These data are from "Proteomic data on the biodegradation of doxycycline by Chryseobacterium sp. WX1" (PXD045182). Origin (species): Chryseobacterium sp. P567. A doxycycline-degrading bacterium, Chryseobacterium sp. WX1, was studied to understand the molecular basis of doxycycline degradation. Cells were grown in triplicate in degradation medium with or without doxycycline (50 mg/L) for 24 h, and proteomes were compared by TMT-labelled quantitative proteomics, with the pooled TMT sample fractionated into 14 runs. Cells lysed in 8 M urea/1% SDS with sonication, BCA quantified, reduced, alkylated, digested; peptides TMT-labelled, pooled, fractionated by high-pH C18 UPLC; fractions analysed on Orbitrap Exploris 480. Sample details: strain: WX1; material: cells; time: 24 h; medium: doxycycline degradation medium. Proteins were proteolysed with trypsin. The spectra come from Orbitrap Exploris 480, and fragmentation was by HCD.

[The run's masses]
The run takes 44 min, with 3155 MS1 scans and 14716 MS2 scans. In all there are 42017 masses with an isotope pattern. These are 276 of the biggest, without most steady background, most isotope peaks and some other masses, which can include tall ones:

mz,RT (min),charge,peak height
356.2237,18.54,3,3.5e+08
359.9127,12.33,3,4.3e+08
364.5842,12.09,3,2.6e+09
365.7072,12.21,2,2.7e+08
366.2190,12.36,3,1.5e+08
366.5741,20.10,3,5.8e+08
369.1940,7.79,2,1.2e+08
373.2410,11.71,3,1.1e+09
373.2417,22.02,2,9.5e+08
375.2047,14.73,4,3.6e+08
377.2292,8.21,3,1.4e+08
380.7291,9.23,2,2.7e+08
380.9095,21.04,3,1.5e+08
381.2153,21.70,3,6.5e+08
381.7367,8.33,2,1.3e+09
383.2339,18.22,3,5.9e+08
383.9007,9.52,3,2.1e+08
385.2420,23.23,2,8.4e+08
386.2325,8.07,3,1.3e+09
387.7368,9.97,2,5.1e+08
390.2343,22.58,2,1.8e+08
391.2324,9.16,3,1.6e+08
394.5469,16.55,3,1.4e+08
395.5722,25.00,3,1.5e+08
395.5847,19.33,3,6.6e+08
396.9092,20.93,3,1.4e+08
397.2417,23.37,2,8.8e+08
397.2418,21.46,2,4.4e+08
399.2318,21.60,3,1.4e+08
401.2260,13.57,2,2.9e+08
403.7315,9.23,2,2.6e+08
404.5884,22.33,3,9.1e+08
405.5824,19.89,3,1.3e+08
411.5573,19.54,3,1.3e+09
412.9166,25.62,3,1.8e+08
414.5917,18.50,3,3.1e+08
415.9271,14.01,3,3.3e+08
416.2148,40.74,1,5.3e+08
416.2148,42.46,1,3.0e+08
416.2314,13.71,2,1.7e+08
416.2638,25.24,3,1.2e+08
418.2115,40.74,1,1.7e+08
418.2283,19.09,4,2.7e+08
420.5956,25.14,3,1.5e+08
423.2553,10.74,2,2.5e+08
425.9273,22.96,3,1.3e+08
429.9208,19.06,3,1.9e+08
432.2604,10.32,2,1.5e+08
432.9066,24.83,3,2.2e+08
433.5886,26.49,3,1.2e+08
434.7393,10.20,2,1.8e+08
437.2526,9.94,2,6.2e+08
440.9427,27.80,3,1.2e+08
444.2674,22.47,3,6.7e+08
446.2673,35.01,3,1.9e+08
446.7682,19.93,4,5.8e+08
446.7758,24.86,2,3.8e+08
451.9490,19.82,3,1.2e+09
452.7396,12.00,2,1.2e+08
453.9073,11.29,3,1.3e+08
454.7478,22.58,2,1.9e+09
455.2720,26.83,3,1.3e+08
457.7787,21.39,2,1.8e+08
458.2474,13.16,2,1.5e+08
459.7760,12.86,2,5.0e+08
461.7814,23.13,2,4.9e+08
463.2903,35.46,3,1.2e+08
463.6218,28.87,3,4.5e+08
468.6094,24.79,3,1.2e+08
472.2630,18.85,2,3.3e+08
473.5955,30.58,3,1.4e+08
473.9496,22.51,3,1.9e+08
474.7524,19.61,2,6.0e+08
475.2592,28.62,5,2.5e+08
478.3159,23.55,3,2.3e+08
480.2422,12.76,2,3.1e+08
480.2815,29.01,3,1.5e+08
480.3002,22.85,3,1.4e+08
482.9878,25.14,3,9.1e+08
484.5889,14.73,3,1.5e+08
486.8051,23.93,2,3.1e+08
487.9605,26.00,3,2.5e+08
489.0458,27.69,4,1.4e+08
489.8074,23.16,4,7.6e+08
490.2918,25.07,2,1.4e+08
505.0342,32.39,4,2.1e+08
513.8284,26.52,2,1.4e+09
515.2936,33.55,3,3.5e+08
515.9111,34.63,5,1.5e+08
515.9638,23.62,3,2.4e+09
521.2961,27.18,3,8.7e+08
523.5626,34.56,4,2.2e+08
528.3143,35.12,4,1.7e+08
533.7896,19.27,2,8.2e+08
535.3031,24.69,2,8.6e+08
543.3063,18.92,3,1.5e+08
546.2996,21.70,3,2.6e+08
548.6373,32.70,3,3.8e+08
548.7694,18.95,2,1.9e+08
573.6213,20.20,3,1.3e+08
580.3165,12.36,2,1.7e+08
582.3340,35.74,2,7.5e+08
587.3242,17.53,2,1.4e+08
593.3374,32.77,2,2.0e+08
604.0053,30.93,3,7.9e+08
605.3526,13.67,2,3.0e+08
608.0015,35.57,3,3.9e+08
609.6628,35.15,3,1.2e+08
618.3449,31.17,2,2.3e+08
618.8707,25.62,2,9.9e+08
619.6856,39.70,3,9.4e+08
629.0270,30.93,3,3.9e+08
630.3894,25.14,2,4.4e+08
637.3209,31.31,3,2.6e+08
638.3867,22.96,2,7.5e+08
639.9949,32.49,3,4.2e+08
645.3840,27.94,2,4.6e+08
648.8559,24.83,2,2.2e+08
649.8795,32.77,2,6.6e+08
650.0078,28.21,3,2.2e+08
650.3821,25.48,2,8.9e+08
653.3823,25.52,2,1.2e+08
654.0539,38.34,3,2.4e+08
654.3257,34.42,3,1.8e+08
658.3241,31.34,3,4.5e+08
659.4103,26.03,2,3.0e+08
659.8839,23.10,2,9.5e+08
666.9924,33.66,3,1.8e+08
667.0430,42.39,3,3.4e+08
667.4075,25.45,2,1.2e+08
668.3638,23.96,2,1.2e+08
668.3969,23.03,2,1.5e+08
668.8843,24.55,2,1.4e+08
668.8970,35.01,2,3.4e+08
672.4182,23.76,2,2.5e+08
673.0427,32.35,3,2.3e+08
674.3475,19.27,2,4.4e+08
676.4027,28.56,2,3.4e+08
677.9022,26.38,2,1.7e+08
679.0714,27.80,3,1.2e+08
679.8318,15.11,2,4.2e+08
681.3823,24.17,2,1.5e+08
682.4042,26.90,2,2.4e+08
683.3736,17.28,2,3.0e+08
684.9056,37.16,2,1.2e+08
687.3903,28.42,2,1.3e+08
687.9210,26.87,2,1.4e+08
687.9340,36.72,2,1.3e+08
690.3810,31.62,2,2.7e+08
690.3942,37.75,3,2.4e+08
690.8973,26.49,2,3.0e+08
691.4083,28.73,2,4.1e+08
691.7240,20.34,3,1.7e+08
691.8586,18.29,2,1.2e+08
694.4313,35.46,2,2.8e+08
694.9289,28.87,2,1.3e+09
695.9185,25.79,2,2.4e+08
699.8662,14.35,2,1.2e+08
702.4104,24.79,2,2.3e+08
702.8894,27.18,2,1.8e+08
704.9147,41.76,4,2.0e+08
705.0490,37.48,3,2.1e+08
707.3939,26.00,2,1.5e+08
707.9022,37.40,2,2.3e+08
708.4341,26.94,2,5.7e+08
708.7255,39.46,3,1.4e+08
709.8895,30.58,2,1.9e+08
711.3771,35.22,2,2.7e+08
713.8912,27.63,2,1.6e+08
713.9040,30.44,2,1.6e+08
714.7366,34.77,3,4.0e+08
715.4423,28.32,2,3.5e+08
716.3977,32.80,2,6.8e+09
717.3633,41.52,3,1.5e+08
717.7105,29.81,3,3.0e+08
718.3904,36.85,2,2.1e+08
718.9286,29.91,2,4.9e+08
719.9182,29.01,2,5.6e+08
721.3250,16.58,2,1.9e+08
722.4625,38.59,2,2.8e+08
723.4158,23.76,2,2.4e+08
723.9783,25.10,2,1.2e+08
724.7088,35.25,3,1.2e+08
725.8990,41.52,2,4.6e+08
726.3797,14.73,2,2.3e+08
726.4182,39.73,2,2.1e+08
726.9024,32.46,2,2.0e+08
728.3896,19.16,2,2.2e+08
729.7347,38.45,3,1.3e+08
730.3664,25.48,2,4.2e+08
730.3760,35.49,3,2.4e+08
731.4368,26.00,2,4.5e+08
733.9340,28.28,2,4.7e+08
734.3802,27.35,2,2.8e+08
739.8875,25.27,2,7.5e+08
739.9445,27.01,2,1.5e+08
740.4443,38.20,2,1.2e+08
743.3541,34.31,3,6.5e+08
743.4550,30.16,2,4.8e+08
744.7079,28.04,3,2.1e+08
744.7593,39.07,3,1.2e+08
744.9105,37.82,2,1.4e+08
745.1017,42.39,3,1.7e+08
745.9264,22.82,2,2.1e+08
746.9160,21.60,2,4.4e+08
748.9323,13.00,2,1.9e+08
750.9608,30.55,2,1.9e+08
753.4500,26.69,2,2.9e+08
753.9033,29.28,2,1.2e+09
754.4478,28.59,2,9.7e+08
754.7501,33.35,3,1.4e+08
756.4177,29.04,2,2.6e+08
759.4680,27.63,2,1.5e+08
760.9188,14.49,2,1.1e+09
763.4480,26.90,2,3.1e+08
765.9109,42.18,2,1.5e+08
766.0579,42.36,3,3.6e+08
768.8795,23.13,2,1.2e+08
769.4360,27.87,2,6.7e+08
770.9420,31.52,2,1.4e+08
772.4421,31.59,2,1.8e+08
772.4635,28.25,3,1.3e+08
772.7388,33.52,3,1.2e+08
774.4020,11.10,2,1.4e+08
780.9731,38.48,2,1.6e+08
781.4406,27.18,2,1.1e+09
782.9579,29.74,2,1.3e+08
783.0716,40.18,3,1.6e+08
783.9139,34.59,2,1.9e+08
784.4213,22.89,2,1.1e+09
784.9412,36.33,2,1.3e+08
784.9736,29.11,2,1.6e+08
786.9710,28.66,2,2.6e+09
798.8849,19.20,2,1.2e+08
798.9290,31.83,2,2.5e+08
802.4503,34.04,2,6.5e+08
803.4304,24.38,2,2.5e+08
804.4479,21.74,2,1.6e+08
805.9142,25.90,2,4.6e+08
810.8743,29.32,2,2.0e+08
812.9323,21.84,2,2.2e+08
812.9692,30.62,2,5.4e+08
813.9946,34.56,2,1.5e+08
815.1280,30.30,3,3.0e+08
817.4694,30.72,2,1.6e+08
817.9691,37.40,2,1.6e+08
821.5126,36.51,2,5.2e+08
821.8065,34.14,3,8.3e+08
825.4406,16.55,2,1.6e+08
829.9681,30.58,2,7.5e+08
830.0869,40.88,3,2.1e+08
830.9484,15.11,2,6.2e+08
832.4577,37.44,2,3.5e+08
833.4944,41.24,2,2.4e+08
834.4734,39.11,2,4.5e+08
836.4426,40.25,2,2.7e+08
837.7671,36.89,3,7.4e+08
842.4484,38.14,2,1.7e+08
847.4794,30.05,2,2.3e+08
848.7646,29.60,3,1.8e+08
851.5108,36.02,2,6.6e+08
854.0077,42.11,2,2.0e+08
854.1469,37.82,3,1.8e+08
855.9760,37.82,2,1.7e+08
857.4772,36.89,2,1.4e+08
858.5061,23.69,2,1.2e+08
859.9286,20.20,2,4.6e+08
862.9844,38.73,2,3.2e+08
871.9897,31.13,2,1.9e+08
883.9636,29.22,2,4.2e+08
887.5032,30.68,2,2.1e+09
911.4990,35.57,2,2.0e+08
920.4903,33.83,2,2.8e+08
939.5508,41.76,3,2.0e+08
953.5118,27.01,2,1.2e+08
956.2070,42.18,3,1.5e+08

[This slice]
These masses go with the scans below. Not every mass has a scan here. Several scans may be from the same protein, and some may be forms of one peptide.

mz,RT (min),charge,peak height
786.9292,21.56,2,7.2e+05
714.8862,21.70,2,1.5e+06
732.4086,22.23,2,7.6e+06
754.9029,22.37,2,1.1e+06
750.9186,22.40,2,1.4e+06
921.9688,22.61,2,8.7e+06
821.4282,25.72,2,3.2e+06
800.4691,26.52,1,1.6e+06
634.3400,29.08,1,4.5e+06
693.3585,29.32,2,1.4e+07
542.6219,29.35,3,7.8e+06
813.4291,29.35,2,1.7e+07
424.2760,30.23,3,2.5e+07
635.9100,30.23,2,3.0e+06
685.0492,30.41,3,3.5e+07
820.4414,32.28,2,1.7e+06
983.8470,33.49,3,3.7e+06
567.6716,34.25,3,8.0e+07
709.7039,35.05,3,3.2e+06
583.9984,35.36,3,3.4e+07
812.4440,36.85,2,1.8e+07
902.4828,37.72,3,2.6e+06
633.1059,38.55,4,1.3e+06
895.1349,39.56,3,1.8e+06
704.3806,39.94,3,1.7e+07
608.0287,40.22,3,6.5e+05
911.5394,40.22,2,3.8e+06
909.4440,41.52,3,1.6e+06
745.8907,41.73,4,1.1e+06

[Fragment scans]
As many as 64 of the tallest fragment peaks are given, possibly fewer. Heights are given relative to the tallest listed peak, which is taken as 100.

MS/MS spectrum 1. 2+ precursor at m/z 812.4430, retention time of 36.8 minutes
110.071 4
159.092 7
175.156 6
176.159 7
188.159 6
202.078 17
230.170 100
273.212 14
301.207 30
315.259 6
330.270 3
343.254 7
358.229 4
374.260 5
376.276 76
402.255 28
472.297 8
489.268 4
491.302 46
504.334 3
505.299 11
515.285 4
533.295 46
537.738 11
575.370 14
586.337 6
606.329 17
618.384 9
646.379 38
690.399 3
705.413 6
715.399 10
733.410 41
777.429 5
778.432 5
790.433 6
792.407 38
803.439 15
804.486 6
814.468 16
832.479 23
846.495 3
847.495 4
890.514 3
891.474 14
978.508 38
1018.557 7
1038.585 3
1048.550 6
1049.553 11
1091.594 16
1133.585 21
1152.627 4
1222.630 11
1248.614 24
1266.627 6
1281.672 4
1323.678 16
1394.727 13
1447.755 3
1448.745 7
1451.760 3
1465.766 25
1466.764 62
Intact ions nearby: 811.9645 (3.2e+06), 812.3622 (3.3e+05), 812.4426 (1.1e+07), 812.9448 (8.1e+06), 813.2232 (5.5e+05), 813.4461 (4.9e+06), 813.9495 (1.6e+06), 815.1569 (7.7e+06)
Proposed sequence: (tmt)-ATMISVWDDK(tmt) (prob. 99%)
From: Gliding motility protein GldC (AOB46_04035, A0A0N0IYH9, Chryseobacterium indologenes)
Fragment matches: 159.092 immonium W | 230.170 tag ion | 273.212 a1 | 301.207 b1 | 374.260 a2 | 376.276 y1 | 402.255 b2 | 491.302 y2 | 505.299 a3 | 515.285 b3-H2O | 533.295 b3 | 606.329 y3 | 618.384 a4 | 646.379 b4 | 705.413 a5 | 715.399 b5-H2O | 733.410 b5 | 792.407 y4 | 803.439 precursor-H2O++ | 804.486 a6 | 814.468 b6-H2O | 832.479 b6 | 891.474 y5 | 978.508 y6 | 1018.557 b7 | 1091.594 y7 | 1133.585 b8 | 1222.630 y8 | 1248.614 b9 | 1323.678 y9

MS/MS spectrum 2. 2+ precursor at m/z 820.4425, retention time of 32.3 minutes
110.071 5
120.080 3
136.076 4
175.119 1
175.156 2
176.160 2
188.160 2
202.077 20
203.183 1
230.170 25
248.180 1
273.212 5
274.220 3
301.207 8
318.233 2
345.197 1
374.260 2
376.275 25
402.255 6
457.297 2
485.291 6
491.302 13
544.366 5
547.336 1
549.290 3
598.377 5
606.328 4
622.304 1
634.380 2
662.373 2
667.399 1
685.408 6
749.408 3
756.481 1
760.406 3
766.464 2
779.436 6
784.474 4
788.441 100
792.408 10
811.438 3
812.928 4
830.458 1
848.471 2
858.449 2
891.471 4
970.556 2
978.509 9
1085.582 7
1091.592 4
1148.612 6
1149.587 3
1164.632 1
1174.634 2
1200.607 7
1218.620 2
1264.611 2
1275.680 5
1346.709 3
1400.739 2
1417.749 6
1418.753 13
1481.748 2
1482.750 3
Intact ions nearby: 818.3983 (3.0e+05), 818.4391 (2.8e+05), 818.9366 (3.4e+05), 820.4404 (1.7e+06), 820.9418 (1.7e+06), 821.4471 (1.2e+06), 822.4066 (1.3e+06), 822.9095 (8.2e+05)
Compared with scan 1, this peptide measures about 16.00 Da heavier. Recurring here: that scan's b2, y1, y2, y3, y4, y5, y6 and y7. Moved by the same mass: scan 1's b3 to 549.290, b4 to 662.373, b5 to 749.408, b6 to 848.471, b8 to 1149.587.
Proposed sequence: (tmt)-ATM(ox)ISVWDDK(tmt) (prob. 99%)
From: Gliding motility protein GldC (AOB46_04035, A0A0N0IYH9, Chryseobacterium indologenes)
Fragment matches: 230.170 tag ion | 273.212 a1 | 301.207 b1 | 374.260 a2 | 376.275 y1 | 402.255 b2 | 485.291 b3-CH4SO | 491.302 y2 | 549.290 b3 | 598.377 b4-CH4SO | 606.328 y3 | 634.380 a4 | 662.373 b4 | 685.408 b5-CH4SO | 749.408 b5 | 784.474 b6-CH4SO | 788.441 precursor-CH4SO++ | 792.408 y4 | 811.438 precursor-H2O++ | 830.458 b6-H2O | 848.471 b6 | 891.471 y5 | 970.556 b7-CH4SO | 978.509 y6 | 1085.582 b8-CH4SO | 1091.592 y7 | 1149.587 b8 | 1174.634 y8-CH4SO | 1200.607 b9-CH4SO | 1264.611 b9 | 1275.680 y9-CH4SO

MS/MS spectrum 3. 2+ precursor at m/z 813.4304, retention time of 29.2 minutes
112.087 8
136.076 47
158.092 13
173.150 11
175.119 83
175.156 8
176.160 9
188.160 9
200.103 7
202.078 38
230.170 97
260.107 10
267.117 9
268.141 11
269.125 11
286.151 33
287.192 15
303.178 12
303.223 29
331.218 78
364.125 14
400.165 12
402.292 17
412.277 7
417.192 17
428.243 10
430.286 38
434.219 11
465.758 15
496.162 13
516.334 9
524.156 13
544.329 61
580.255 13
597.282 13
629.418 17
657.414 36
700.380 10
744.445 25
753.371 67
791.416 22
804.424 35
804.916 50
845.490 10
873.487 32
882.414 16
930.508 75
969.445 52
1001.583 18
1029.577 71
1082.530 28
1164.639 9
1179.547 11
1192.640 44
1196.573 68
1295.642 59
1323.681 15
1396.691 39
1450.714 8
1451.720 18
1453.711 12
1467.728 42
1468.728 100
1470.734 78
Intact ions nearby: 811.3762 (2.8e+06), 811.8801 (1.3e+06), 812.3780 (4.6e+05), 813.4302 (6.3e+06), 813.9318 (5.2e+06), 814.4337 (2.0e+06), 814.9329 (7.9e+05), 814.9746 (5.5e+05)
Proposed sequence: (tmt)-TVNLSEGVYMQR (prob. 99%)
From: Zinc metallopeptidase (EG352_19040, A0AAD0YY81, Chryseobacterium indologenes)
Fragment matches: 112.087 immonium R-NH3 | 136.076 immonium Y | 158.092 y1-NH3 | 175.119 y1 | 230.170 tag ion | 260.107 internal MQ | 286.151 y2-NH3 | 303.178 y2 | 303.223 a1 | 331.218 b1 | 402.292 a2 | 412.277 b2-H2O | 417.192 y3-NH3 | 430.286 b2 | 434.219 y3 | 516.334 a3 | 544.329 b3 | 580.255 y4-NH3 | 597.282 y4 | 629.418 a4 | 657.414 b4 | 744.445 b5 | 753.371 y6 | 804.424 precursor-H2O++ | 804.916 precursor-NH3++ | 845.490 a6 | 873.487 b6 | 882.414 y7 | 930.508 b7 | 969.445 y8 | 1001.583 a8 | 1029.577 b8 | 1082.530 y9 | 1164.639 a9 | 1179.547 y10-NH3 | 1192.640 b9 | 1196.573 y10 | 1295.642 y11 | 1323.681 b10

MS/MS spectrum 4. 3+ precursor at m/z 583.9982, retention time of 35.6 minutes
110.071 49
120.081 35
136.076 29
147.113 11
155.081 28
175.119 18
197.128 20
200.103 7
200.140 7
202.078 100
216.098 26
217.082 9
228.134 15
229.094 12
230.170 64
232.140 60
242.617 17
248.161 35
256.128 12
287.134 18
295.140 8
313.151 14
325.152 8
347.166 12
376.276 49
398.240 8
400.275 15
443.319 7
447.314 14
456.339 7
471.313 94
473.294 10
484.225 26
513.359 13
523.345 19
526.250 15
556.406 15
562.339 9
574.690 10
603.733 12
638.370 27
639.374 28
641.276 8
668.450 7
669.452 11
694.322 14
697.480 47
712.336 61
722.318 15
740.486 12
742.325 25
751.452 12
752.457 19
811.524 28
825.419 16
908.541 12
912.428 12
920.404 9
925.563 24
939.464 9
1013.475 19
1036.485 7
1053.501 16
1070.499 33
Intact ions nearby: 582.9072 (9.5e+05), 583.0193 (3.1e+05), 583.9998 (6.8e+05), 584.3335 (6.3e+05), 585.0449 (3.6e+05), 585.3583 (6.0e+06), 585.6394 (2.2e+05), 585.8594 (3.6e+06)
Proposed sequence: (tmt)-GLAILNNIEVHDGR (prob. 99%)
From: Translocation/assembly module TamB (EU348_15215, A0A411DQ54, Chryseobacterium indologenes)
Fragment matches: 110.071 immonium H | 175.119 y1 | 230.170 tag ion | 232.140 y2 | 242.617 y4++ | 347.166 y3 | 400.275 b2 | 443.319 a3 | 471.313 b3 | 484.225 y4 | 694.322 y6-H2O | 697.480 b5 | 712.336 y6 | 811.524 b6 | 825.419 y7 | 908.541 b7-NH3 | 925.563 b7 | 939.464 y8 | 1036.485 y9-NH3 | 1053.501 y9

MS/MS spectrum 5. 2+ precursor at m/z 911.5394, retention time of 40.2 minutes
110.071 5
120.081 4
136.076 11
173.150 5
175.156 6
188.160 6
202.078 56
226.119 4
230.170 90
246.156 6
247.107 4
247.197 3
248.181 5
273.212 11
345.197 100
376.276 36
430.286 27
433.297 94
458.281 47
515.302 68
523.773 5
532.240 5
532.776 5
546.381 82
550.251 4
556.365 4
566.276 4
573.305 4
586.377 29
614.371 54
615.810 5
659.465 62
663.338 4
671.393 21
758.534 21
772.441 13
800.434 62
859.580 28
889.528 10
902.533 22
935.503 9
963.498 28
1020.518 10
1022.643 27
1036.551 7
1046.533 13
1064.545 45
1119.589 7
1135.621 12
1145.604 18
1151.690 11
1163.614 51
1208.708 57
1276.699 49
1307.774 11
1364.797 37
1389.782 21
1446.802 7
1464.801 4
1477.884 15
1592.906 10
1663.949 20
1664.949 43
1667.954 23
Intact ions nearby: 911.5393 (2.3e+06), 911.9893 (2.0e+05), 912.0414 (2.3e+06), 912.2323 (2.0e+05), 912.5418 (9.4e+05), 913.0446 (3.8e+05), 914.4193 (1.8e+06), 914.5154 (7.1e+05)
Proposed sequence: (tmt)-DIGVGEYTVILGK(tmt) (prob. 99%)
From: Gliding motility-associated C-terminal domain-containing protein (EU348_01685, A0A411DHS2, Chryseobacterium indologenes)
Fragment matches: 136.076 immonium Y | 230.170 tag ion | 345.197 b1 | 376.276 y1 | 433.297 y2 | 458.281 b2 | 515.302 b3 | 546.381 y3 | 586.377 a4 | 614.371 b4 | 659.465 y4 | 671.393 b5 | 758.534 y5 | 772.441 a6 | 800.434 b6 | 859.580 y6 | 902.533 precursor-H2O++ | 935.503 a7 | 963.498 b7 | 1022.643 y7 | 1036.551 a8 | 1046.533 b8-H2O | 1064.545 b8 | 1135.621 a9 | 1145.604 b9-H2O | 1151.690 y8 | 1163.614 b9 | 1208.708 y9 | 1276.699 b10 | 1307.774 y10 | 1364.797 y11 | 1389.782 b11 | 1446.802 b12 | 1477.884 y12

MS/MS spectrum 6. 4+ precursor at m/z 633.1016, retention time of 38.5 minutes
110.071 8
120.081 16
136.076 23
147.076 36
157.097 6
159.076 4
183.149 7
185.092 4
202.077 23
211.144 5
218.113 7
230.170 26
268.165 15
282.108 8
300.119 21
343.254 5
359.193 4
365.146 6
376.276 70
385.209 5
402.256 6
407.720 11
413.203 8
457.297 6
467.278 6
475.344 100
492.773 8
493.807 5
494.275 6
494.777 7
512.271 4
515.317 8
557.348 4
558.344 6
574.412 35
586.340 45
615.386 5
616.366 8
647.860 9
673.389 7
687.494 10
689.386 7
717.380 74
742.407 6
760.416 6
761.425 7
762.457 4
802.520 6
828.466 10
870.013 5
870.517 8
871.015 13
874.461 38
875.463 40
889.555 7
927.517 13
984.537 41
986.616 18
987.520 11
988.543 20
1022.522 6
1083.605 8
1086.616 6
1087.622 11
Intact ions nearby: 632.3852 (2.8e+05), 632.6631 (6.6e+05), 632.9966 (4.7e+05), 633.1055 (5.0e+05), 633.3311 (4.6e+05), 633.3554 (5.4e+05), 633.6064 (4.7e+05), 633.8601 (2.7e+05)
Proposed sequence: (tmt)-INEMPLGVGGASSTPSDLVVK(tmt) (prob. 90%)
From: Gliding motility-associated C-terminal domain-containing protein (EU348_01685, A0A411DHS2, Chryseobacterium indologenes)
Fragment matches: 157.097 internal GV | 159.076 internal AS | 183.149 internal PL-CO | 185.092 internal PS | 211.144 internal PL | 230.170 tag ion | 268.165 internal PLG | 282.108 internal PSD-H2O | 300.119 internal PSD | 343.254 b1 | 376.276 y1 | 413.203 internal PSDL | 457.297 b2 | 475.344 y2 | 493.807 y7++ | 512.271 internal PSDLV | 558.344 a3 | 574.412 y3 | 586.340 b3 | 687.494 y4 | 689.386 a4 | 717.380 b4 | 802.520 y5 | 889.555 y6 | 927.517 b6 | 984.537 b7 | 986.616 y7 | 1083.605 b8

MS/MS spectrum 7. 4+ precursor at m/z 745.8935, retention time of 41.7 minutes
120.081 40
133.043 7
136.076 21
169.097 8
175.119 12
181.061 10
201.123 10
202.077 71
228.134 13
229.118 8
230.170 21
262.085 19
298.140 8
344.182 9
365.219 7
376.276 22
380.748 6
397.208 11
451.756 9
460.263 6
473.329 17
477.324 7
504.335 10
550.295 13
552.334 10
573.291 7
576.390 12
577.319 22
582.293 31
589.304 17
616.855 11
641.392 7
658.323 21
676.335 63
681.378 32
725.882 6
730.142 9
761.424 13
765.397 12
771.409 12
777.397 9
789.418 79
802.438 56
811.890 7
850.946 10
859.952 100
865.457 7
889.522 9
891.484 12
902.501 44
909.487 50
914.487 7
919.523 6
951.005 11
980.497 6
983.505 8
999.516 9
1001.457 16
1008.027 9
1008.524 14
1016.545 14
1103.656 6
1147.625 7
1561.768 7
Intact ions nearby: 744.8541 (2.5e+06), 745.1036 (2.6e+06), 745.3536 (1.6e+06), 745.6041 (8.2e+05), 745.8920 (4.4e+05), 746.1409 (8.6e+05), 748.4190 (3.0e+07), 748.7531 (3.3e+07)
Proposed sequence: (tmt)-ETESLLNM(ox)VDLEEETIEEVK(tmt)R (prob. 99%)
From: Transcription termination/antitermination protein NusA (nusA, A0A411DR73, Chryseobacterium indologenes)
Fragment matches: 175.119 y1 | 201.123 internal SL | 228.134 internal LN | 229.118 internal DL | 230.170 tag ion | 262.085 internal NM(ox) | 344.182 internal ETI | 380.748 y4++ | 460.263 b2 | 552.334 y7++ | 589.304 b3 | 616.855 y8++ | 658.323 b4-H2O | 676.335 b4 | 681.378 y9++ | 761.424 a5 | 771.409 b5-H2O | 789.418 b5 | 802.438 y11++ | 850.946 y12-H2O++ | 859.952 y12++ | 889.522 y5 | 902.501 b6 | 909.487 y13++ | 999.516 b7-NH3 | 1016.545 b7 | 1103.656 y7

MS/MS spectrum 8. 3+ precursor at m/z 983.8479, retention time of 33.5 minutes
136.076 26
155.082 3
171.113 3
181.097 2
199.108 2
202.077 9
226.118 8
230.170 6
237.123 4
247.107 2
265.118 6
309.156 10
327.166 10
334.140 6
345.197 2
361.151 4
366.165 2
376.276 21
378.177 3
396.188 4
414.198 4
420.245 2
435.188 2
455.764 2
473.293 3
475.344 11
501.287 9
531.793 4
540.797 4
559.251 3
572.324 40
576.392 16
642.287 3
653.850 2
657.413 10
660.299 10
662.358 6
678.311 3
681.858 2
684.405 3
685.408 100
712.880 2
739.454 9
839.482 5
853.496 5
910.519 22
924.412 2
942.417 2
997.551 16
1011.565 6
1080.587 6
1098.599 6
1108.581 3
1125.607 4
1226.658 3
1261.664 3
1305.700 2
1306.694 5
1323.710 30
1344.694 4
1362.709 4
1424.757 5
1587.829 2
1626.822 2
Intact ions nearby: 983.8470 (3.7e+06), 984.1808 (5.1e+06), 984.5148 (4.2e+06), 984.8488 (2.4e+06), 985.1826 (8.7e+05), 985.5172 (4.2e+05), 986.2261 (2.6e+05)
Proposed sequence: (tmt)-DGVAIPGATSYTYTPTQSGNYTVK(tmt) (prob. 99%)
From: Gliding motility-associated C-terminal domain-containing protein (EU348_01685, A0A411DHS2, Chryseobacterium indologenes)
Fragment matches: 136.076 immonium Y | 155.082 internal PG | 171.113 internal VA | 181.097 internal TP-H2O | 199.108 internal TP | 226.118 internal PGA | 230.170 tag ion | 237.123 internal YT-CO | 247.107 internal YT-H2O | 265.118 internal YT | 309.156 internal PTQ-H2O | 327.166 internal PTQ | 345.197 b1 | 366.165 internal TYT | 376.276 y1 | 414.198 internal PTQS | 455.764 y6++ | 473.293 a3 | 475.344 y2 | 501.287 b3 | 572.324 b4 | 576.392 y3 | 653.850 y10-NH3++ | 657.413 a5 | 662.358 y10++ | 685.408 b5 | 712.880 y11++ | 739.454 y4 | 839.482 b7 | 853.496 y5 | 910.519 b8 | 997.551 y7 | 1011.565 b9 | 1080.587 b10-H2O | 1098.599 b10 | 1108.581 y8-NH3 | 1125.607 y8 | 1226.658 y9 | 1261.664 b11 | 1305.700 y10-H2O | 1306.694 y10-NH3 | 1323.710 y10 | 1344.694 b12-H2O | 1362.709 b12 | 1424.757 y11 | 1587.829 y12 | 1626.822 b14

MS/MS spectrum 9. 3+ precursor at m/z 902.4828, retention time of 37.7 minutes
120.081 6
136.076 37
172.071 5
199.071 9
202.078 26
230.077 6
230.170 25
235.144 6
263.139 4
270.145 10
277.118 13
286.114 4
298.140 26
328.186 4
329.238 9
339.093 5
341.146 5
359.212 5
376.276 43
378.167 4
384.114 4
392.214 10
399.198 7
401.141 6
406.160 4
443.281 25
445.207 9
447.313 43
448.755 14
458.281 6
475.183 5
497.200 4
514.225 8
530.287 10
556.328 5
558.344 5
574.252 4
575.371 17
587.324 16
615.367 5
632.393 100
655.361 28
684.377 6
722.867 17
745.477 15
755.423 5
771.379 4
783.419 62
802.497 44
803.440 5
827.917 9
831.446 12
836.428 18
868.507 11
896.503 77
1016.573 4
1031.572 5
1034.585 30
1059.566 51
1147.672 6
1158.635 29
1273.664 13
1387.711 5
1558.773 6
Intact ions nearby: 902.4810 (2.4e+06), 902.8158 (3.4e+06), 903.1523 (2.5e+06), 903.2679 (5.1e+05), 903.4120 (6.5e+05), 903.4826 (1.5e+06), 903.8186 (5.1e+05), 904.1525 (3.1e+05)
Proposed sequence: (tmt)-VNPDQIYVDNGNLMTGIGQAK(tmt) (prob. 99%)
From: Translocation/assembly module TamB (EU348_15215, A0A411DQ54, Chryseobacterium indologenes)
Fragment matches: 136.076 immonium Y | 172.071 internal NG | 230.077 internal DN | 230.170 tag ion | 235.144 internal YV-CO | 263.139 internal YV | 286.114 internal NGN | 329.238 b1 | 341.146 internal PDQ | 376.276 y1 | 378.167 internal YVD | 399.198 internal NGNL | 401.141 internal DNGN | 443.281 b2 | 447.313 y2 | 558.344 y3-NH3 | 575.371 y3 | 615.367 y4-NH3 | 632.393 y4 | 655.361 b4 | 745.477 y5 | 755.423 a5 | 783.419 b5 | 802.497 y6 | 868.507 a6 | 896.503 b6 | 1016.573 y8-H2O | 1031.572 a7 | 1034.585 y8 | 1059.566 b7 | 1147.672 y9 | 1158.635 b8 | 1273.664 b9 | 1387.711 b10 | 1558.773 b12

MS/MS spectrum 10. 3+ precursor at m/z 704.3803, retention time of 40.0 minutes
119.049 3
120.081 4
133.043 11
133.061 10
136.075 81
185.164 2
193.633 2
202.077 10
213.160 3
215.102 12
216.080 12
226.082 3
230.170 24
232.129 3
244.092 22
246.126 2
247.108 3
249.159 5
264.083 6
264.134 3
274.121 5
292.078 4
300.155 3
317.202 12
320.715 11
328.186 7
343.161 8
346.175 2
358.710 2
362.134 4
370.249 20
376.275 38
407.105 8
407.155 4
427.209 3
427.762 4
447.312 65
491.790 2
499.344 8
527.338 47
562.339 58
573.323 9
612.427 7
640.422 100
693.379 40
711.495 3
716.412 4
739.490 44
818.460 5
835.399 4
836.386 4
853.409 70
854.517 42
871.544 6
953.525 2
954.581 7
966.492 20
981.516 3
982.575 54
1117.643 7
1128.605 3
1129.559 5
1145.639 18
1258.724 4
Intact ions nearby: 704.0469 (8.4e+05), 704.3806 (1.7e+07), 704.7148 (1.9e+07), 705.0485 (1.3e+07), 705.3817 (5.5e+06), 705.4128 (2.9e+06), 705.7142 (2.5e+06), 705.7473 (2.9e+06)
Proposed sequence: none found

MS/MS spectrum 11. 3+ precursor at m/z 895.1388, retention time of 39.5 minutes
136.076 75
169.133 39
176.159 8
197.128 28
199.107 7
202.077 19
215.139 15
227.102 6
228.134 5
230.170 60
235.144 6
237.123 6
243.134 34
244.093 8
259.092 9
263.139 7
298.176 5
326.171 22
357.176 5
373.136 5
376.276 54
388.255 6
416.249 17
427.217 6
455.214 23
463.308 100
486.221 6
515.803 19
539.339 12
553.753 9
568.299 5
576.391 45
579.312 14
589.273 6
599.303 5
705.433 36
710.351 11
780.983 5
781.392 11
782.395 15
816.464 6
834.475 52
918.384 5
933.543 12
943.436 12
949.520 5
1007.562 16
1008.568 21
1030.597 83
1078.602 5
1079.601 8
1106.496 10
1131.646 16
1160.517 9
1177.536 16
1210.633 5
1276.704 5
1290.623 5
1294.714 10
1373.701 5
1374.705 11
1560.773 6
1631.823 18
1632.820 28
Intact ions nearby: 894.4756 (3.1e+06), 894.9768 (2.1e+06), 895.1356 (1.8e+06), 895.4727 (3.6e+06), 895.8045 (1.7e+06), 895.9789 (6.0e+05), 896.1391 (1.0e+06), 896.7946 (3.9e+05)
Proposed sequence: IEINEETNYALVYTPVEEISK(tmt) (prob. 99%)
From: Transcription termination/antitermination protein NusA (nusA, A0A411DR73, Chryseobacterium indologenes)
Fragment matches: 136.076 immonium Y | 169.133 internal PV-CO | 197.128 internal PV | 199.107 internal TP | 215.139 a2 | 228.134 internal IN | 230.170 tag ion | 235.144 internal VY-CO | 243.134 b2 | 244.093 internal NE | 259.092 internal EE | 263.139 internal VY | 298.176 internal TPV | 326.171 internal PVE | 357.176 internal EIN | 373.136 internal NEE | 376.276 y1 | 427.217 internal TPVE | 455.214 internal PVEE | 463.308 y2 | 486.221 internal EINE | 515.803 y7++ | 568.299 internal PVEEI | 576.391 y3 | 599.303 b5 | 705.433 y4 | 816.464 y5-H2O | 834.475 y5 | 933.543 y6 | 943.436 b8 | 1030.597 y7 | 1106.496 b9 | 1131.646 y8 | 1160.517 b10-NH3 | 1177.536 b10 | 1276.704 y9-H2O | 1290.623 b11 | 1294.714 y9

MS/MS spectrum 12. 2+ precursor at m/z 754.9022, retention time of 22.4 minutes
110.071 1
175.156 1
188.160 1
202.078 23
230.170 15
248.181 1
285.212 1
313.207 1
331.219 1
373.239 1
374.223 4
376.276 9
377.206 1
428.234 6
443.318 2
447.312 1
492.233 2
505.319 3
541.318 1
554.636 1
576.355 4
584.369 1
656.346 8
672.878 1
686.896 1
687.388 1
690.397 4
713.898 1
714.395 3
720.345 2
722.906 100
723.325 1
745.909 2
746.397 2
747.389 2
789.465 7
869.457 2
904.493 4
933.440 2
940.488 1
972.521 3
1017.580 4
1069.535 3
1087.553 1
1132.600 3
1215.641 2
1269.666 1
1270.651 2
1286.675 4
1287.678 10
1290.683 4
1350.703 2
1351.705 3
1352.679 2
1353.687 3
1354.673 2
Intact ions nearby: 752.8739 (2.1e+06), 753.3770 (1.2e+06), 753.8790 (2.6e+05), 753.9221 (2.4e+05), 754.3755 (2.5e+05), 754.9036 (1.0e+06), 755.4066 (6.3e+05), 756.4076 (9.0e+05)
Proposed sequence: (tmt)-M(ox)DIDVNAEK(tmt) (prob. 99%)
From: M1 family peptidase (EU348_18070, A0A411DRJ7, Chryseobacterium indologenes)
Fragment matches: 230.170 tag ion | 376.276 y1 | 377.206 b1 | 428.234 b2-CH4SO | 492.233 b2 | 505.319 y2 | 541.318 b3-CH4SO | 576.355 y3 | 656.346 b4-CH4SO | 690.397 y4 | 720.345 b4 | 722.906 precursor-CH4SO++ | 745.909 precursor-H2O++ | 746.397 precursor-NH3++ | 789.465 y5 | 869.457 b6-CH4SO | 904.493 y6 | 940.488 b7-CH4SO | 1017.580 y7 | 1069.535 b8-CH4SO | 1132.600 y8

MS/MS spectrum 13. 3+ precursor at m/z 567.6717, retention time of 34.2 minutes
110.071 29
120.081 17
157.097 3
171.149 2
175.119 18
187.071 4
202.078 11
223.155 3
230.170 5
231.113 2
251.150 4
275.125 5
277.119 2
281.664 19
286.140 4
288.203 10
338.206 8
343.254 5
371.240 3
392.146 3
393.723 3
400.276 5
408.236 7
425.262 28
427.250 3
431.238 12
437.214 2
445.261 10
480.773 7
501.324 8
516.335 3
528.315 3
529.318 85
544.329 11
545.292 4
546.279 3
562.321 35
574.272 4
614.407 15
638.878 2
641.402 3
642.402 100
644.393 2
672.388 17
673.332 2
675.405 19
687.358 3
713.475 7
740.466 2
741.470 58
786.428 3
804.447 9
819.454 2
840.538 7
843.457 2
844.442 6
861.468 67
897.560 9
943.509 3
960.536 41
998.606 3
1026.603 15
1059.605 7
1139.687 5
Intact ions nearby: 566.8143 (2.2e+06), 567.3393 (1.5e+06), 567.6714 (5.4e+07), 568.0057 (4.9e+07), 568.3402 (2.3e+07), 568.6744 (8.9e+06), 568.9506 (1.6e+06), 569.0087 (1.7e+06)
Proposed sequence: (tmt)-IGEIVVGEIHHIR (prob. 99%)
From: Transcription termination/antitermination protein NusA (nusA, A0A411DR73, Chryseobacterium indologenes)
Fragment matches: 110.071 immonium H | 157.097 internal VG | 175.119 y1 | 187.071 internal GE | 223.155 internal IH-CO | 230.170 tag ion | 251.150 internal IH | 275.125 internal HH | 281.664 y4++ | 286.140 internal VGE | 288.203 y2 | 338.206 y5++ | 343.254 b1 | 393.723 y6-H2O++ | 400.276 b2 | 408.236 y3-NH3 | 425.262 y3 | 431.238 y7++ | 437.214 internal GEIH | 480.773 y8++ | 501.324 a3 | 529.318 b3 | 545.292 y4-NH3 | 562.321 y4 | 614.407 a4 | 638.878 b10++ | 642.402 b4 | 675.405 y5 | 713.475 a5 | 741.470 b5 | 804.447 y6 | 840.538 b6 | 843.457 y7-H2O | 844.442 y7-NH3 | 861.468 y7 | 897.560 b7 | 943.509 y8-NH3 | 960.536 y8 | 998.606 a8 | 1026.603 b8 | 1059.605 y9 | 1139.687 b9

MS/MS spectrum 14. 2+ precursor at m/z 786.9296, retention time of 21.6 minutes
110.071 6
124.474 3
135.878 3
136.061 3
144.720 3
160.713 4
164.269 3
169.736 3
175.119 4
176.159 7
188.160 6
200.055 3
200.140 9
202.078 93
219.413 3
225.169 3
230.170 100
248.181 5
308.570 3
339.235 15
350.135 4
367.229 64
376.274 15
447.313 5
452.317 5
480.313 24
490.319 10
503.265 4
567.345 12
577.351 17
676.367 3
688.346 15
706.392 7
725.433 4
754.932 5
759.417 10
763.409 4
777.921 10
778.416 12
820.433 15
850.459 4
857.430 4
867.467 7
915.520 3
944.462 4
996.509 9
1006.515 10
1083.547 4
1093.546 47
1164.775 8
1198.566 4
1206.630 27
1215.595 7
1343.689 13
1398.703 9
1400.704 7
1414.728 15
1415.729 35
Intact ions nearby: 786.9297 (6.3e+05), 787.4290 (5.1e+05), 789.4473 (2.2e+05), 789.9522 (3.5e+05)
Proposed sequence: (tmt)-HISWNESNK(tmt) (prob. 99%)
From: Gliding motility-associated C-terminal domain-containing protein (EU348_01685, A0A411DHS2, Chryseobacterium indologenes)
Fragment matches: 110.071 immonium H | 230.170 tag ion | 339.235 a1 | 367.229 b1 | 376.274 y1 | 452.317 a2 | 480.313 b2 | 490.319 y2 | 567.345 b3 | 577.351 y3 | 706.392 y4 | 777.921 precursor-H2O++ | 778.416 precursor-NH3++ | 820.433 y5 | 867.467 b5 | 996.509 b6 | 1006.515 y6 | 1083.547 b7 | 1093.546 y7 | 1206.630 y8

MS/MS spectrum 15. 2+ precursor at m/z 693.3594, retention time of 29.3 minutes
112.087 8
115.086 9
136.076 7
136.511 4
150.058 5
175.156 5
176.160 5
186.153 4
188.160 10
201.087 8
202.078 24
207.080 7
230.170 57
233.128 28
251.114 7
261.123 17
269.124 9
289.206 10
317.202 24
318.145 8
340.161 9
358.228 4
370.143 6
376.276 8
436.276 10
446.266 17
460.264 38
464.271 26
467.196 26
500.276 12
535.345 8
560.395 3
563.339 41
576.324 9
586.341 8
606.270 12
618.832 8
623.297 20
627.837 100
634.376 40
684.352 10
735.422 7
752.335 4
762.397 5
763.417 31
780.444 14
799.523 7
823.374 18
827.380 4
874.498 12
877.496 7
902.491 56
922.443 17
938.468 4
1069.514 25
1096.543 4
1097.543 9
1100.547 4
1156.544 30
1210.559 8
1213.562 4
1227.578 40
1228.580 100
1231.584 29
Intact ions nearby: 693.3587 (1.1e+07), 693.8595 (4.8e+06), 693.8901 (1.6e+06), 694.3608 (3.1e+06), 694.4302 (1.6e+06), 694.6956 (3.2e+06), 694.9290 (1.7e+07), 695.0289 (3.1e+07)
Proposed sequence: (tmt)-SFVAERPYGM (prob. 99%)
From: Gliding motility lipoprotein GldK (gldK, A0AAD0YZ93, Chryseobacterium indologenes)
Fragment matches: 112.087 immonium R-NH3 | 136.076 immonium Y | 150.058 y1 | 201.087 internal AE | 207.080 y2 | 230.170 tag ion | 233.128 internal PY-CO | 261.123 internal PY | 289.206 a1 | 317.202 b1 | 318.145 internal PYG | 370.143 y3 | 436.276 a2 | 460.264 b6++ | 464.271 b2 | 467.196 y4 | 500.276 b7-NH3++ | 535.345 a3 | 563.339 b3 | 606.270 y5-NH3 | 618.832 b9++ | 623.297 y5 | 634.376 b4 | 684.352 precursor-H2O++ | 735.422 a5 | 752.335 y6 | 763.417 b5 | 823.374 y7 | 902.491 b6-NH3 | 922.443 y8 | 1069.514 y9

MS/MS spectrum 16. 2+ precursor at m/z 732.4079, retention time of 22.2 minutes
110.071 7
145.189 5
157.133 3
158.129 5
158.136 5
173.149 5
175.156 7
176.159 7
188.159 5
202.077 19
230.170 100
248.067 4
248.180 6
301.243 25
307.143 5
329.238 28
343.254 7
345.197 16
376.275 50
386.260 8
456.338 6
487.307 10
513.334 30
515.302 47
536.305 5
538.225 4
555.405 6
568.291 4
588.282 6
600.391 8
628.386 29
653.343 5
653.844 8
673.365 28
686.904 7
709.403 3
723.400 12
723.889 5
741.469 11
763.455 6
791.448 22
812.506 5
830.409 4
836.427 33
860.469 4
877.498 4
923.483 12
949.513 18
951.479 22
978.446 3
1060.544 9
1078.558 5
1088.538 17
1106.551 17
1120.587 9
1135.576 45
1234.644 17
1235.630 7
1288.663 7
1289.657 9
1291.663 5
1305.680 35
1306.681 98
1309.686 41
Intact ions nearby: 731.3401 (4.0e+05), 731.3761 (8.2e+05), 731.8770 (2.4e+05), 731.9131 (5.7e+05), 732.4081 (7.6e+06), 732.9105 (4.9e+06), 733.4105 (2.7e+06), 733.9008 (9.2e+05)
Proposed sequence: (tmt)-VGEIYC(cam)HK(tmt) (prob. 99%)
From: Histidine kinase (EU348_11355, A0A411DMZ9, Chryseobacterium indologenes)
Fragment matches: 110.071 immonium H | 230.170 tag ion | 301.243 a1 | 329.238 b1 | 376.275 y1 | 386.260 b2 | 487.307 a3 | 513.334 y2 | 515.302 b3 | 568.291 y7++ | 600.391 a4 | 628.386 b4 | 673.365 y3 | 723.400 precursor-H2O++ | 723.889 precursor-NH3++ | 763.455 a5 | 791.448 b5 | 836.427 y4 | 923.483 a6 | 949.513 y5 | 951.479 b6 | 1060.544 y6-H2O | 1078.558 y6 | 1088.538 b7 | 1135.576 y7

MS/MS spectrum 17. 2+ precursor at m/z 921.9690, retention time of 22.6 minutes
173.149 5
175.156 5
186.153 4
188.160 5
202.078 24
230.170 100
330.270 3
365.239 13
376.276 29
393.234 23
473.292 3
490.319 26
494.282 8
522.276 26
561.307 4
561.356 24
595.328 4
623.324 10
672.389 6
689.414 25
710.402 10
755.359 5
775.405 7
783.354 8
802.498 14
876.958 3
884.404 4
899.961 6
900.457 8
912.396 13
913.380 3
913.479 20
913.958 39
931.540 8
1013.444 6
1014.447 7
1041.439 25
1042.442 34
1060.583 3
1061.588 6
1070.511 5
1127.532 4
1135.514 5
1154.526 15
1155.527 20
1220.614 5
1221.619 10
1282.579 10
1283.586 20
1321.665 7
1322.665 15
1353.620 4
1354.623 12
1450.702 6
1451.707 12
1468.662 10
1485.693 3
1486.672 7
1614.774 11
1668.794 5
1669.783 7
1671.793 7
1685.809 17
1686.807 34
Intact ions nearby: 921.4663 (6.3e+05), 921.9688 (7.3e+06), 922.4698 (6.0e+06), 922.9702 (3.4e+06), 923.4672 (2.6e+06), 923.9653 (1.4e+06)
Proposed sequence: (tmt)-YETC(cam)EEIQANK(tmt) (prob. 99%)
From: Ribonuclease 3 (rnc, A0A411DI22, Chryseobacterium indologenes)
Fragment matches: 230.170 tag ion | 365.239 a1 | 376.276 y1 | 393.234 b1 | 473.292 y2-NH3 | 490.319 y2 | 494.282 a2 | 522.276 b2 | 561.356 y3 | 595.328 a3 | 623.324 b3 | 672.389 y4-NH3 | 689.414 y4 | 755.359 a4 | 783.354 b4 | 802.498 y5 | 884.404 a5 | 912.396 b5 | 931.540 y6 | 1013.444 a6 | 1014.447 a6 iso1 | 1041.439 b6 | 1060.583 y7 | 1154.526 b7 | 1155.527 b7 iso1 | 1220.614 y8 | 1282.579 b8 | 1321.665 y9 | 1353.620 b9 | 1450.702 y10

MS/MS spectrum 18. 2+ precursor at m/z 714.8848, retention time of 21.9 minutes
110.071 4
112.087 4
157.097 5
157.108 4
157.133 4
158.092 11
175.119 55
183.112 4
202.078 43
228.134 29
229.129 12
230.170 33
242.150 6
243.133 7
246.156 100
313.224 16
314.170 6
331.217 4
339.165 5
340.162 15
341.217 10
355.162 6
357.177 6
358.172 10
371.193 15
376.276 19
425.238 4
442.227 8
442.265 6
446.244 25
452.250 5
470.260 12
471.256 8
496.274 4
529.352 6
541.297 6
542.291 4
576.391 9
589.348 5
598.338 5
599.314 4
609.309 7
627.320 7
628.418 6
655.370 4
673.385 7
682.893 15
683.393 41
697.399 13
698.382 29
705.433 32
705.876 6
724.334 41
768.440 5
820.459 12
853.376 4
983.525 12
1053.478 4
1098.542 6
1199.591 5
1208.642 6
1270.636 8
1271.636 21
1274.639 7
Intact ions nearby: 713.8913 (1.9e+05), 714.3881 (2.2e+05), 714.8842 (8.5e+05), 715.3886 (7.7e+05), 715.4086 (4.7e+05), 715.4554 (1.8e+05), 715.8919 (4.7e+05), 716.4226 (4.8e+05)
Proposed sequence: (tmt)-TDYN(deam)ESLK(tmt) (prob. 99%)
From: Gliding motility lipoprotein GldK (gldK, A0AAD0YZ93, Chryseobacterium indologenes)
Fragment matches: 230.170 tag ion | 331.217 b1 | 376.276 y1 | 446.244 b2 | 576.391 y3 | 609.309 b3 | 705.433 y4 | 705.876 precursor-H2O++ | 724.334 b4 | 820.459 y5 | 853.376 b5 | 983.525 y6 | 1098.542 y7

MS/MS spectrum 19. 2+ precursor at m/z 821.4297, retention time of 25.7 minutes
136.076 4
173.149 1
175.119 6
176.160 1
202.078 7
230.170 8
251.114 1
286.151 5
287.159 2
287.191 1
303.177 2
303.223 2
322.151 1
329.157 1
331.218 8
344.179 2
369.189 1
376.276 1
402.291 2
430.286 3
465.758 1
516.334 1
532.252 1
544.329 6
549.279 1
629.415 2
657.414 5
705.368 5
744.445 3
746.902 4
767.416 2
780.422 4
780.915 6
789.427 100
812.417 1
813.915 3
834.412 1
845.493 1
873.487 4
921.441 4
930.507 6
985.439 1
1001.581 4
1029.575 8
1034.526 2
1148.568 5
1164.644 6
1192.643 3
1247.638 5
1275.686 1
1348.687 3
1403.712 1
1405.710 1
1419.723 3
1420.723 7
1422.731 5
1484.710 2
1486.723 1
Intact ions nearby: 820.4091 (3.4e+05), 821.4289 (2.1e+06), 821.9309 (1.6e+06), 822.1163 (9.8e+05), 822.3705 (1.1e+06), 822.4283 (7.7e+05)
Compared with scan 3, the neutral mass is about 16.00 Da heavier. Shared peaks include that scan's b4, b5, b6, b7, b8, b9, y1 and y2. Shifted by that mass: scan 3's y8 to 985.439.
Proposed sequence: (tmt)-TVNLSEGVYM(ox)QR (prob. 99%)
From: Zinc metallopeptidase (EG352_19040, A0AAD0YY81, Chryseobacterium indologenes)
Fragment matches: 136.076 immonium Y | 175.119 y1 | 230.170 tag ion | 286.151 y2-NH3 | 303.177 y2 | 303.223 a1 | 331.218 b1 | 402.291 a2 | 430.286 b2 | 516.334 a3 | 544.329 b3 | 549.279 y4-CH4SO | 629.415 a4 | 657.414 b4 | 705.368 y6-CH4SO | 744.445 b5 | 789.427 precursor-CH4SO++ | 812.417 precursor-H2O++ | 834.412 y7-CH4SO | 845.493 a6 | 873.487 b6 | 921.441 y8-CH4SO | 930.507 b7 | 985.439 y8 | 1001.581 a8 | 1029.575 b8 | 1034.526 y9-CH4SO | 1148.568 y10-CH4SO | 1164.644 a9 | 1192.643 b9 | 1247.638 y11-CH4SO | 1275.686 b10-CH4SO

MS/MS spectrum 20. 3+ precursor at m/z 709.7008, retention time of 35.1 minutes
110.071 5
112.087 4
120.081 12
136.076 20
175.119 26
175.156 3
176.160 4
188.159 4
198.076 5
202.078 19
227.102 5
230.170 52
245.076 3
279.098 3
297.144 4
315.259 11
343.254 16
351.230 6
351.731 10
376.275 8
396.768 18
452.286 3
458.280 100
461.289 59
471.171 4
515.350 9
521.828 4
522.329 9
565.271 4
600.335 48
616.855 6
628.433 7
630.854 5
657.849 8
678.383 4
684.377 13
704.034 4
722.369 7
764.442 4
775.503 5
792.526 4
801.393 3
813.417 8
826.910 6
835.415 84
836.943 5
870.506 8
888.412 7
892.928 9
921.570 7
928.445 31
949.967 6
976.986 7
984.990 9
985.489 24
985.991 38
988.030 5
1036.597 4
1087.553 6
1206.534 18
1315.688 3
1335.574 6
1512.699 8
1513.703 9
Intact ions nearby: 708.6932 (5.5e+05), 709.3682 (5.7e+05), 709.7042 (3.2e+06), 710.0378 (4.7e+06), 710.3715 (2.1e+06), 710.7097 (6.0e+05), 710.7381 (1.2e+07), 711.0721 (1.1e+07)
Proposed sequence: (tmt)-LDPEEDYDEFIK(tmt)R (prob. 90%)
From: Phosphohydrolase (EU348_21920, A0A411DUE4, Chryseobacterium indologenes)
Fragment matches: 112.087 immonium R-NH3 | 120.081 immonium F | 136.076 immonium Y | 175.119 y1 | 227.102 internal PE | 230.170 tag ion | 245.076 internal ED | 279.098 internal DY | 315.259 a1 | 343.254 b1 | 396.768 y4++ | 452.286 y5-H2O++ | 458.280 b2 | 461.289 y5++ | 471.171 internal DPEE | 515.350 y2-NH3 | 600.335 y7++ | 628.433 y3-NH3 | 657.849 y8++ | 684.377 b4 | 704.034 precursor-NH3+++ | 722.369 y9++ | 775.503 y4-NH3 | 792.526 y4 | 813.417 b5 | 826.910 y11-NH3++ | 835.415 y11++ | 892.928 y12++ | 921.570 y5 | 928.445 b6 | 1036.597 y6 | 1206.534 b8 | 1335.574 b9

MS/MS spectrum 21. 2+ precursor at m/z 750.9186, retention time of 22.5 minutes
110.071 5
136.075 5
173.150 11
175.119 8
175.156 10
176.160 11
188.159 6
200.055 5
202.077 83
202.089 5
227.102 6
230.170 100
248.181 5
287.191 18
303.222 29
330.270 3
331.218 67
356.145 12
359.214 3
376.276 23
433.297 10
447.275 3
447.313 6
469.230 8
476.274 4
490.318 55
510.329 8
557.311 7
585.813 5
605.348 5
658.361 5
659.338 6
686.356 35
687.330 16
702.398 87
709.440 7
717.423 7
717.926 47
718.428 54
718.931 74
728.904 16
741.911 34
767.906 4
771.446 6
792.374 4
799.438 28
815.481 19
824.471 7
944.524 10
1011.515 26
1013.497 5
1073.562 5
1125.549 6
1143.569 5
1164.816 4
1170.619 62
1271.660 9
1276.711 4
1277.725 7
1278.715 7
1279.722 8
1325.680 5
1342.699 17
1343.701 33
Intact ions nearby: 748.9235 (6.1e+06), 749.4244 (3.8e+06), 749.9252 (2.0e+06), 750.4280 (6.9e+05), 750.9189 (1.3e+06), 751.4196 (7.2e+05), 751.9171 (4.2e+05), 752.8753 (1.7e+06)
Proposed sequence: (tmt)-TPEELPDNK(tmt) (prob. 99%)
From: Iron-sulfur cluster carrier protein (EU348_04785, A0A411DJG5, Chryseobacterium indologenes)
Fragment matches: 227.102 internal PE | 230.170 tag ion | 303.222 a1 | 331.218 b1 | 356.145 internal PEE | 376.276 y1 | 469.230 internal PEEL | 490.318 y2 | 557.311 b3 | 585.813 y8++ | 605.348 y3 | 658.361 a4 | 686.356 b4 | 702.398 y4 | 741.911 precursor-H2O++ | 771.446 a5 | 799.438 b5 | 815.481 y5 | 944.524 y6 | 1011.515 b7 | 1073.562 y7 | 1170.619 y8

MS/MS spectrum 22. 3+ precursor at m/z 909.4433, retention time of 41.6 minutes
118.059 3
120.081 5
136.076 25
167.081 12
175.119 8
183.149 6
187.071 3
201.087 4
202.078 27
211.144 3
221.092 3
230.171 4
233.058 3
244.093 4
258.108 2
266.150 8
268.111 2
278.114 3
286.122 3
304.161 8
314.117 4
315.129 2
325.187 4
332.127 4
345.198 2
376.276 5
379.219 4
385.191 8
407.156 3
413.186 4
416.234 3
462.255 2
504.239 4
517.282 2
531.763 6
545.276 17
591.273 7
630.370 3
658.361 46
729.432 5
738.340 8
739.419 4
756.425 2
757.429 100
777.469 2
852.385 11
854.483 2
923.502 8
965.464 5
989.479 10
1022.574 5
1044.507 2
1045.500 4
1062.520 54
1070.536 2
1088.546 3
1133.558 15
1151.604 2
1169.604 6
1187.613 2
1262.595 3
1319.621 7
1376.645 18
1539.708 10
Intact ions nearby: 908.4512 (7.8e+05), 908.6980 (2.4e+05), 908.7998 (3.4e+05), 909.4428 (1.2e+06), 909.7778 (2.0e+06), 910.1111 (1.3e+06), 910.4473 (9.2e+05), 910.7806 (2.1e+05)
Proposed sequence: no reliable match

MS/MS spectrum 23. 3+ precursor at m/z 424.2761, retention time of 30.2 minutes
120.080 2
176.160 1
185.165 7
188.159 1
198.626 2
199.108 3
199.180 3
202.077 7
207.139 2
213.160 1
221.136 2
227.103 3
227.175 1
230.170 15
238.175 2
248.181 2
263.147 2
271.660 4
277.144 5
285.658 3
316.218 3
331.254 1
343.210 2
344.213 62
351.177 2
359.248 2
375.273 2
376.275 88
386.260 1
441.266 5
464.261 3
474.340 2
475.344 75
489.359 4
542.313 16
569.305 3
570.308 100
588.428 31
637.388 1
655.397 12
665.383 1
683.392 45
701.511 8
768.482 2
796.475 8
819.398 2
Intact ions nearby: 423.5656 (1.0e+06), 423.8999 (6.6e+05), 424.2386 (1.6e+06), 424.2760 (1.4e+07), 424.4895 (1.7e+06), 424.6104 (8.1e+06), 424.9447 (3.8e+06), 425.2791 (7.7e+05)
Proposed sequence: (tmt)-NPEILVK(tmt) (prob. 99%)
From: Transcription termination/antitermination protein NusA (nusA, A0A411DR73, Chryseobacterium indologenes)
Fragment matches: 185.165 internal LV-CO | 199.108 internal PE-CO | 199.180 internal IL-CO | 213.160 internal LV | 227.103 internal PE | 227.175 internal IL | 230.170 tag ion | 238.175 y2++ | 316.218 a1 | 344.213 b1 | 359.248 y1-NH3 | 376.275 y1 | 441.266 b2 | 475.344 y2 | 542.313 a3 | 570.308 b3 | 588.428 y3 | 655.397 a4 | 665.383 b4-H2O | 683.392 b4 | 701.511 y4 | 768.482 a5 | 796.475 b5

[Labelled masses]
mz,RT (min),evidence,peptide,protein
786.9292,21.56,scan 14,(tmt)-HISWNESNK(tmt),Gliding motility-associated C-terminal domain-containing protein (A0A411DHS2)
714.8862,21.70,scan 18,(tmt)-TDYN(deam)ESLK(tmt),gldK
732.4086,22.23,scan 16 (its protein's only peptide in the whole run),(tmt)-VGEIYC(cam)HK(tmt),Histidine kinase (A0A411DMZ9) (rests on one peptide)
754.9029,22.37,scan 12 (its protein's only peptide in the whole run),(tmt)-M(ox)DIDVNAEK(tmt),M1 family peptidase (A0A411DRJ7) (rests on one peptide)
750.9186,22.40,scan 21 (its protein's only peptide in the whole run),(tmt)-TPEELPDNK(tmt),Iron-sulfur cluster carrier protein (A0A411DJG5) (rests on one peptide)
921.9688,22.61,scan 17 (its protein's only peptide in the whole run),(tmt)-YETC(cam)EEIQANK(tmt),rnc (rests on one peptide)
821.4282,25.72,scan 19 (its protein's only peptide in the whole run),(tmt)-TVNLSEGVYM(ox)QR,Zinc metallopeptidase (A0AAD0YY81) (rests on one peptide)
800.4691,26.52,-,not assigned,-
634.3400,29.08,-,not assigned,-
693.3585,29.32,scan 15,(tmt)-SFVAERPYGM,gldK
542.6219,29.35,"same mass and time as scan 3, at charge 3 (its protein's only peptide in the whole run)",(tmt)-TVNLSEGVYMQR,Zinc metallopeptidase (A0AAD0YY81) (rests on one peptide)
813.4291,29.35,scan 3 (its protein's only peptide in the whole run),(tmt)-TVNLSEGVYMQR,Zinc metallopeptidase (A0AAD0YY81) (rests on one peptide)
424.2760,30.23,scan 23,(tmt)-NPEILVK(tmt),nusA
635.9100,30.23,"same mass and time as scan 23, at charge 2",(tmt)-NPEILVK(tmt),nusA
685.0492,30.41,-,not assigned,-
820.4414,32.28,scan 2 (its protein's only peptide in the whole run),(tmt)-ATM(ox)ISVWDDK(tmt),Gliding motility protein GldC (A0A0N0IYH9) (rests on one peptide)
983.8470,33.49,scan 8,(tmt)-DGVAIPGATSYTYTPTQSGNYTVK(tmt),Gliding motility-associated C-terminal domain-containing protein (A0A411DHS2)
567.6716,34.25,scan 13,(tmt)-IGEIVVGEIHHIR,nusA
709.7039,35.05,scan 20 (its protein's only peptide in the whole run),(tmt)-LDPEEDYDEFIK(tmt)R,Phosphohydrolase (A0A411DUE4) (rests on one peptide)
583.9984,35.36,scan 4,(tmt)-GLAILNNIEVHDGR,Translocation/assembly module TamB (A0A411DQ54)
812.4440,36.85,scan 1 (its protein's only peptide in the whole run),(tmt)-ATMISVWDDK(tmt),Gliding motility protein GldC (A0A0N0IYH9) (rests on one peptide)
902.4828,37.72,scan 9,(tmt)-VNPDQIYVDNGNLMTGIGQAK(tmt),Translocation/assembly module TamB (A0A411DQ54)
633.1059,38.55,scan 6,(tmt)-INEMPLGVGGASSTPSDLVVK(tmt),Gliding motility-associated C-terminal domain-containing protein (A0A411DHS2)
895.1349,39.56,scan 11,IEINEETNYALVYTPVEEISK(tmt),nusA
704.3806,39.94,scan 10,not assigned,-
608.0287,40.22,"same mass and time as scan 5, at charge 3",(tmt)-DIGVGEYTVILGK(tmt),Gliding motility-associated C-terminal domain-containing protein (A0A411DHS2)
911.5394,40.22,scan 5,(tmt)-DIGVGEYTVILGK(tmt),Gliding motility-associated C-terminal domain-containing protein (A0A411DHS2)
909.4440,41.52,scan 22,not assigned,-
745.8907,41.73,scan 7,(tmt)-ETESLLNM(ox)VDLEEETIEEVK(tmt)R,nusA

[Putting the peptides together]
- Scans 4 and 9: 2 peptides of Translocation/assembly module TamB (EU348_15215, A0A411DQ54, Chryseobacterium indologenes). These scans cover residues 454-474 and 1126-1139 of its 1596 residues.
- Scans 5, 6, 8 and 14: 4 peptides of Gliding motility-associated C-terminal domain-containing protein (EU348_01685, A0A411DHS2, Chryseobacterium indologenes). These scans cover residues 367-387, 493-516, 754-766 and 918-926 of its 943 residues.
- Scans 7, 11, 13 and 23: 4 peptides of Transcription termination/antitermination protein NusA (nusA, A0A411DR73, Chryseobacterium indologenes). These scans cover residues 137-149, 282-288, 299-319 and 383-403 of its 411 residues.
- Scans 15 and 18: 2 peptides of Gliding motility lipoprotein GldK (gldK, A0AAD0YZ93, Chryseobacterium indologenes). These scans cover residues 43-52 and 297-304 of its 473 residues.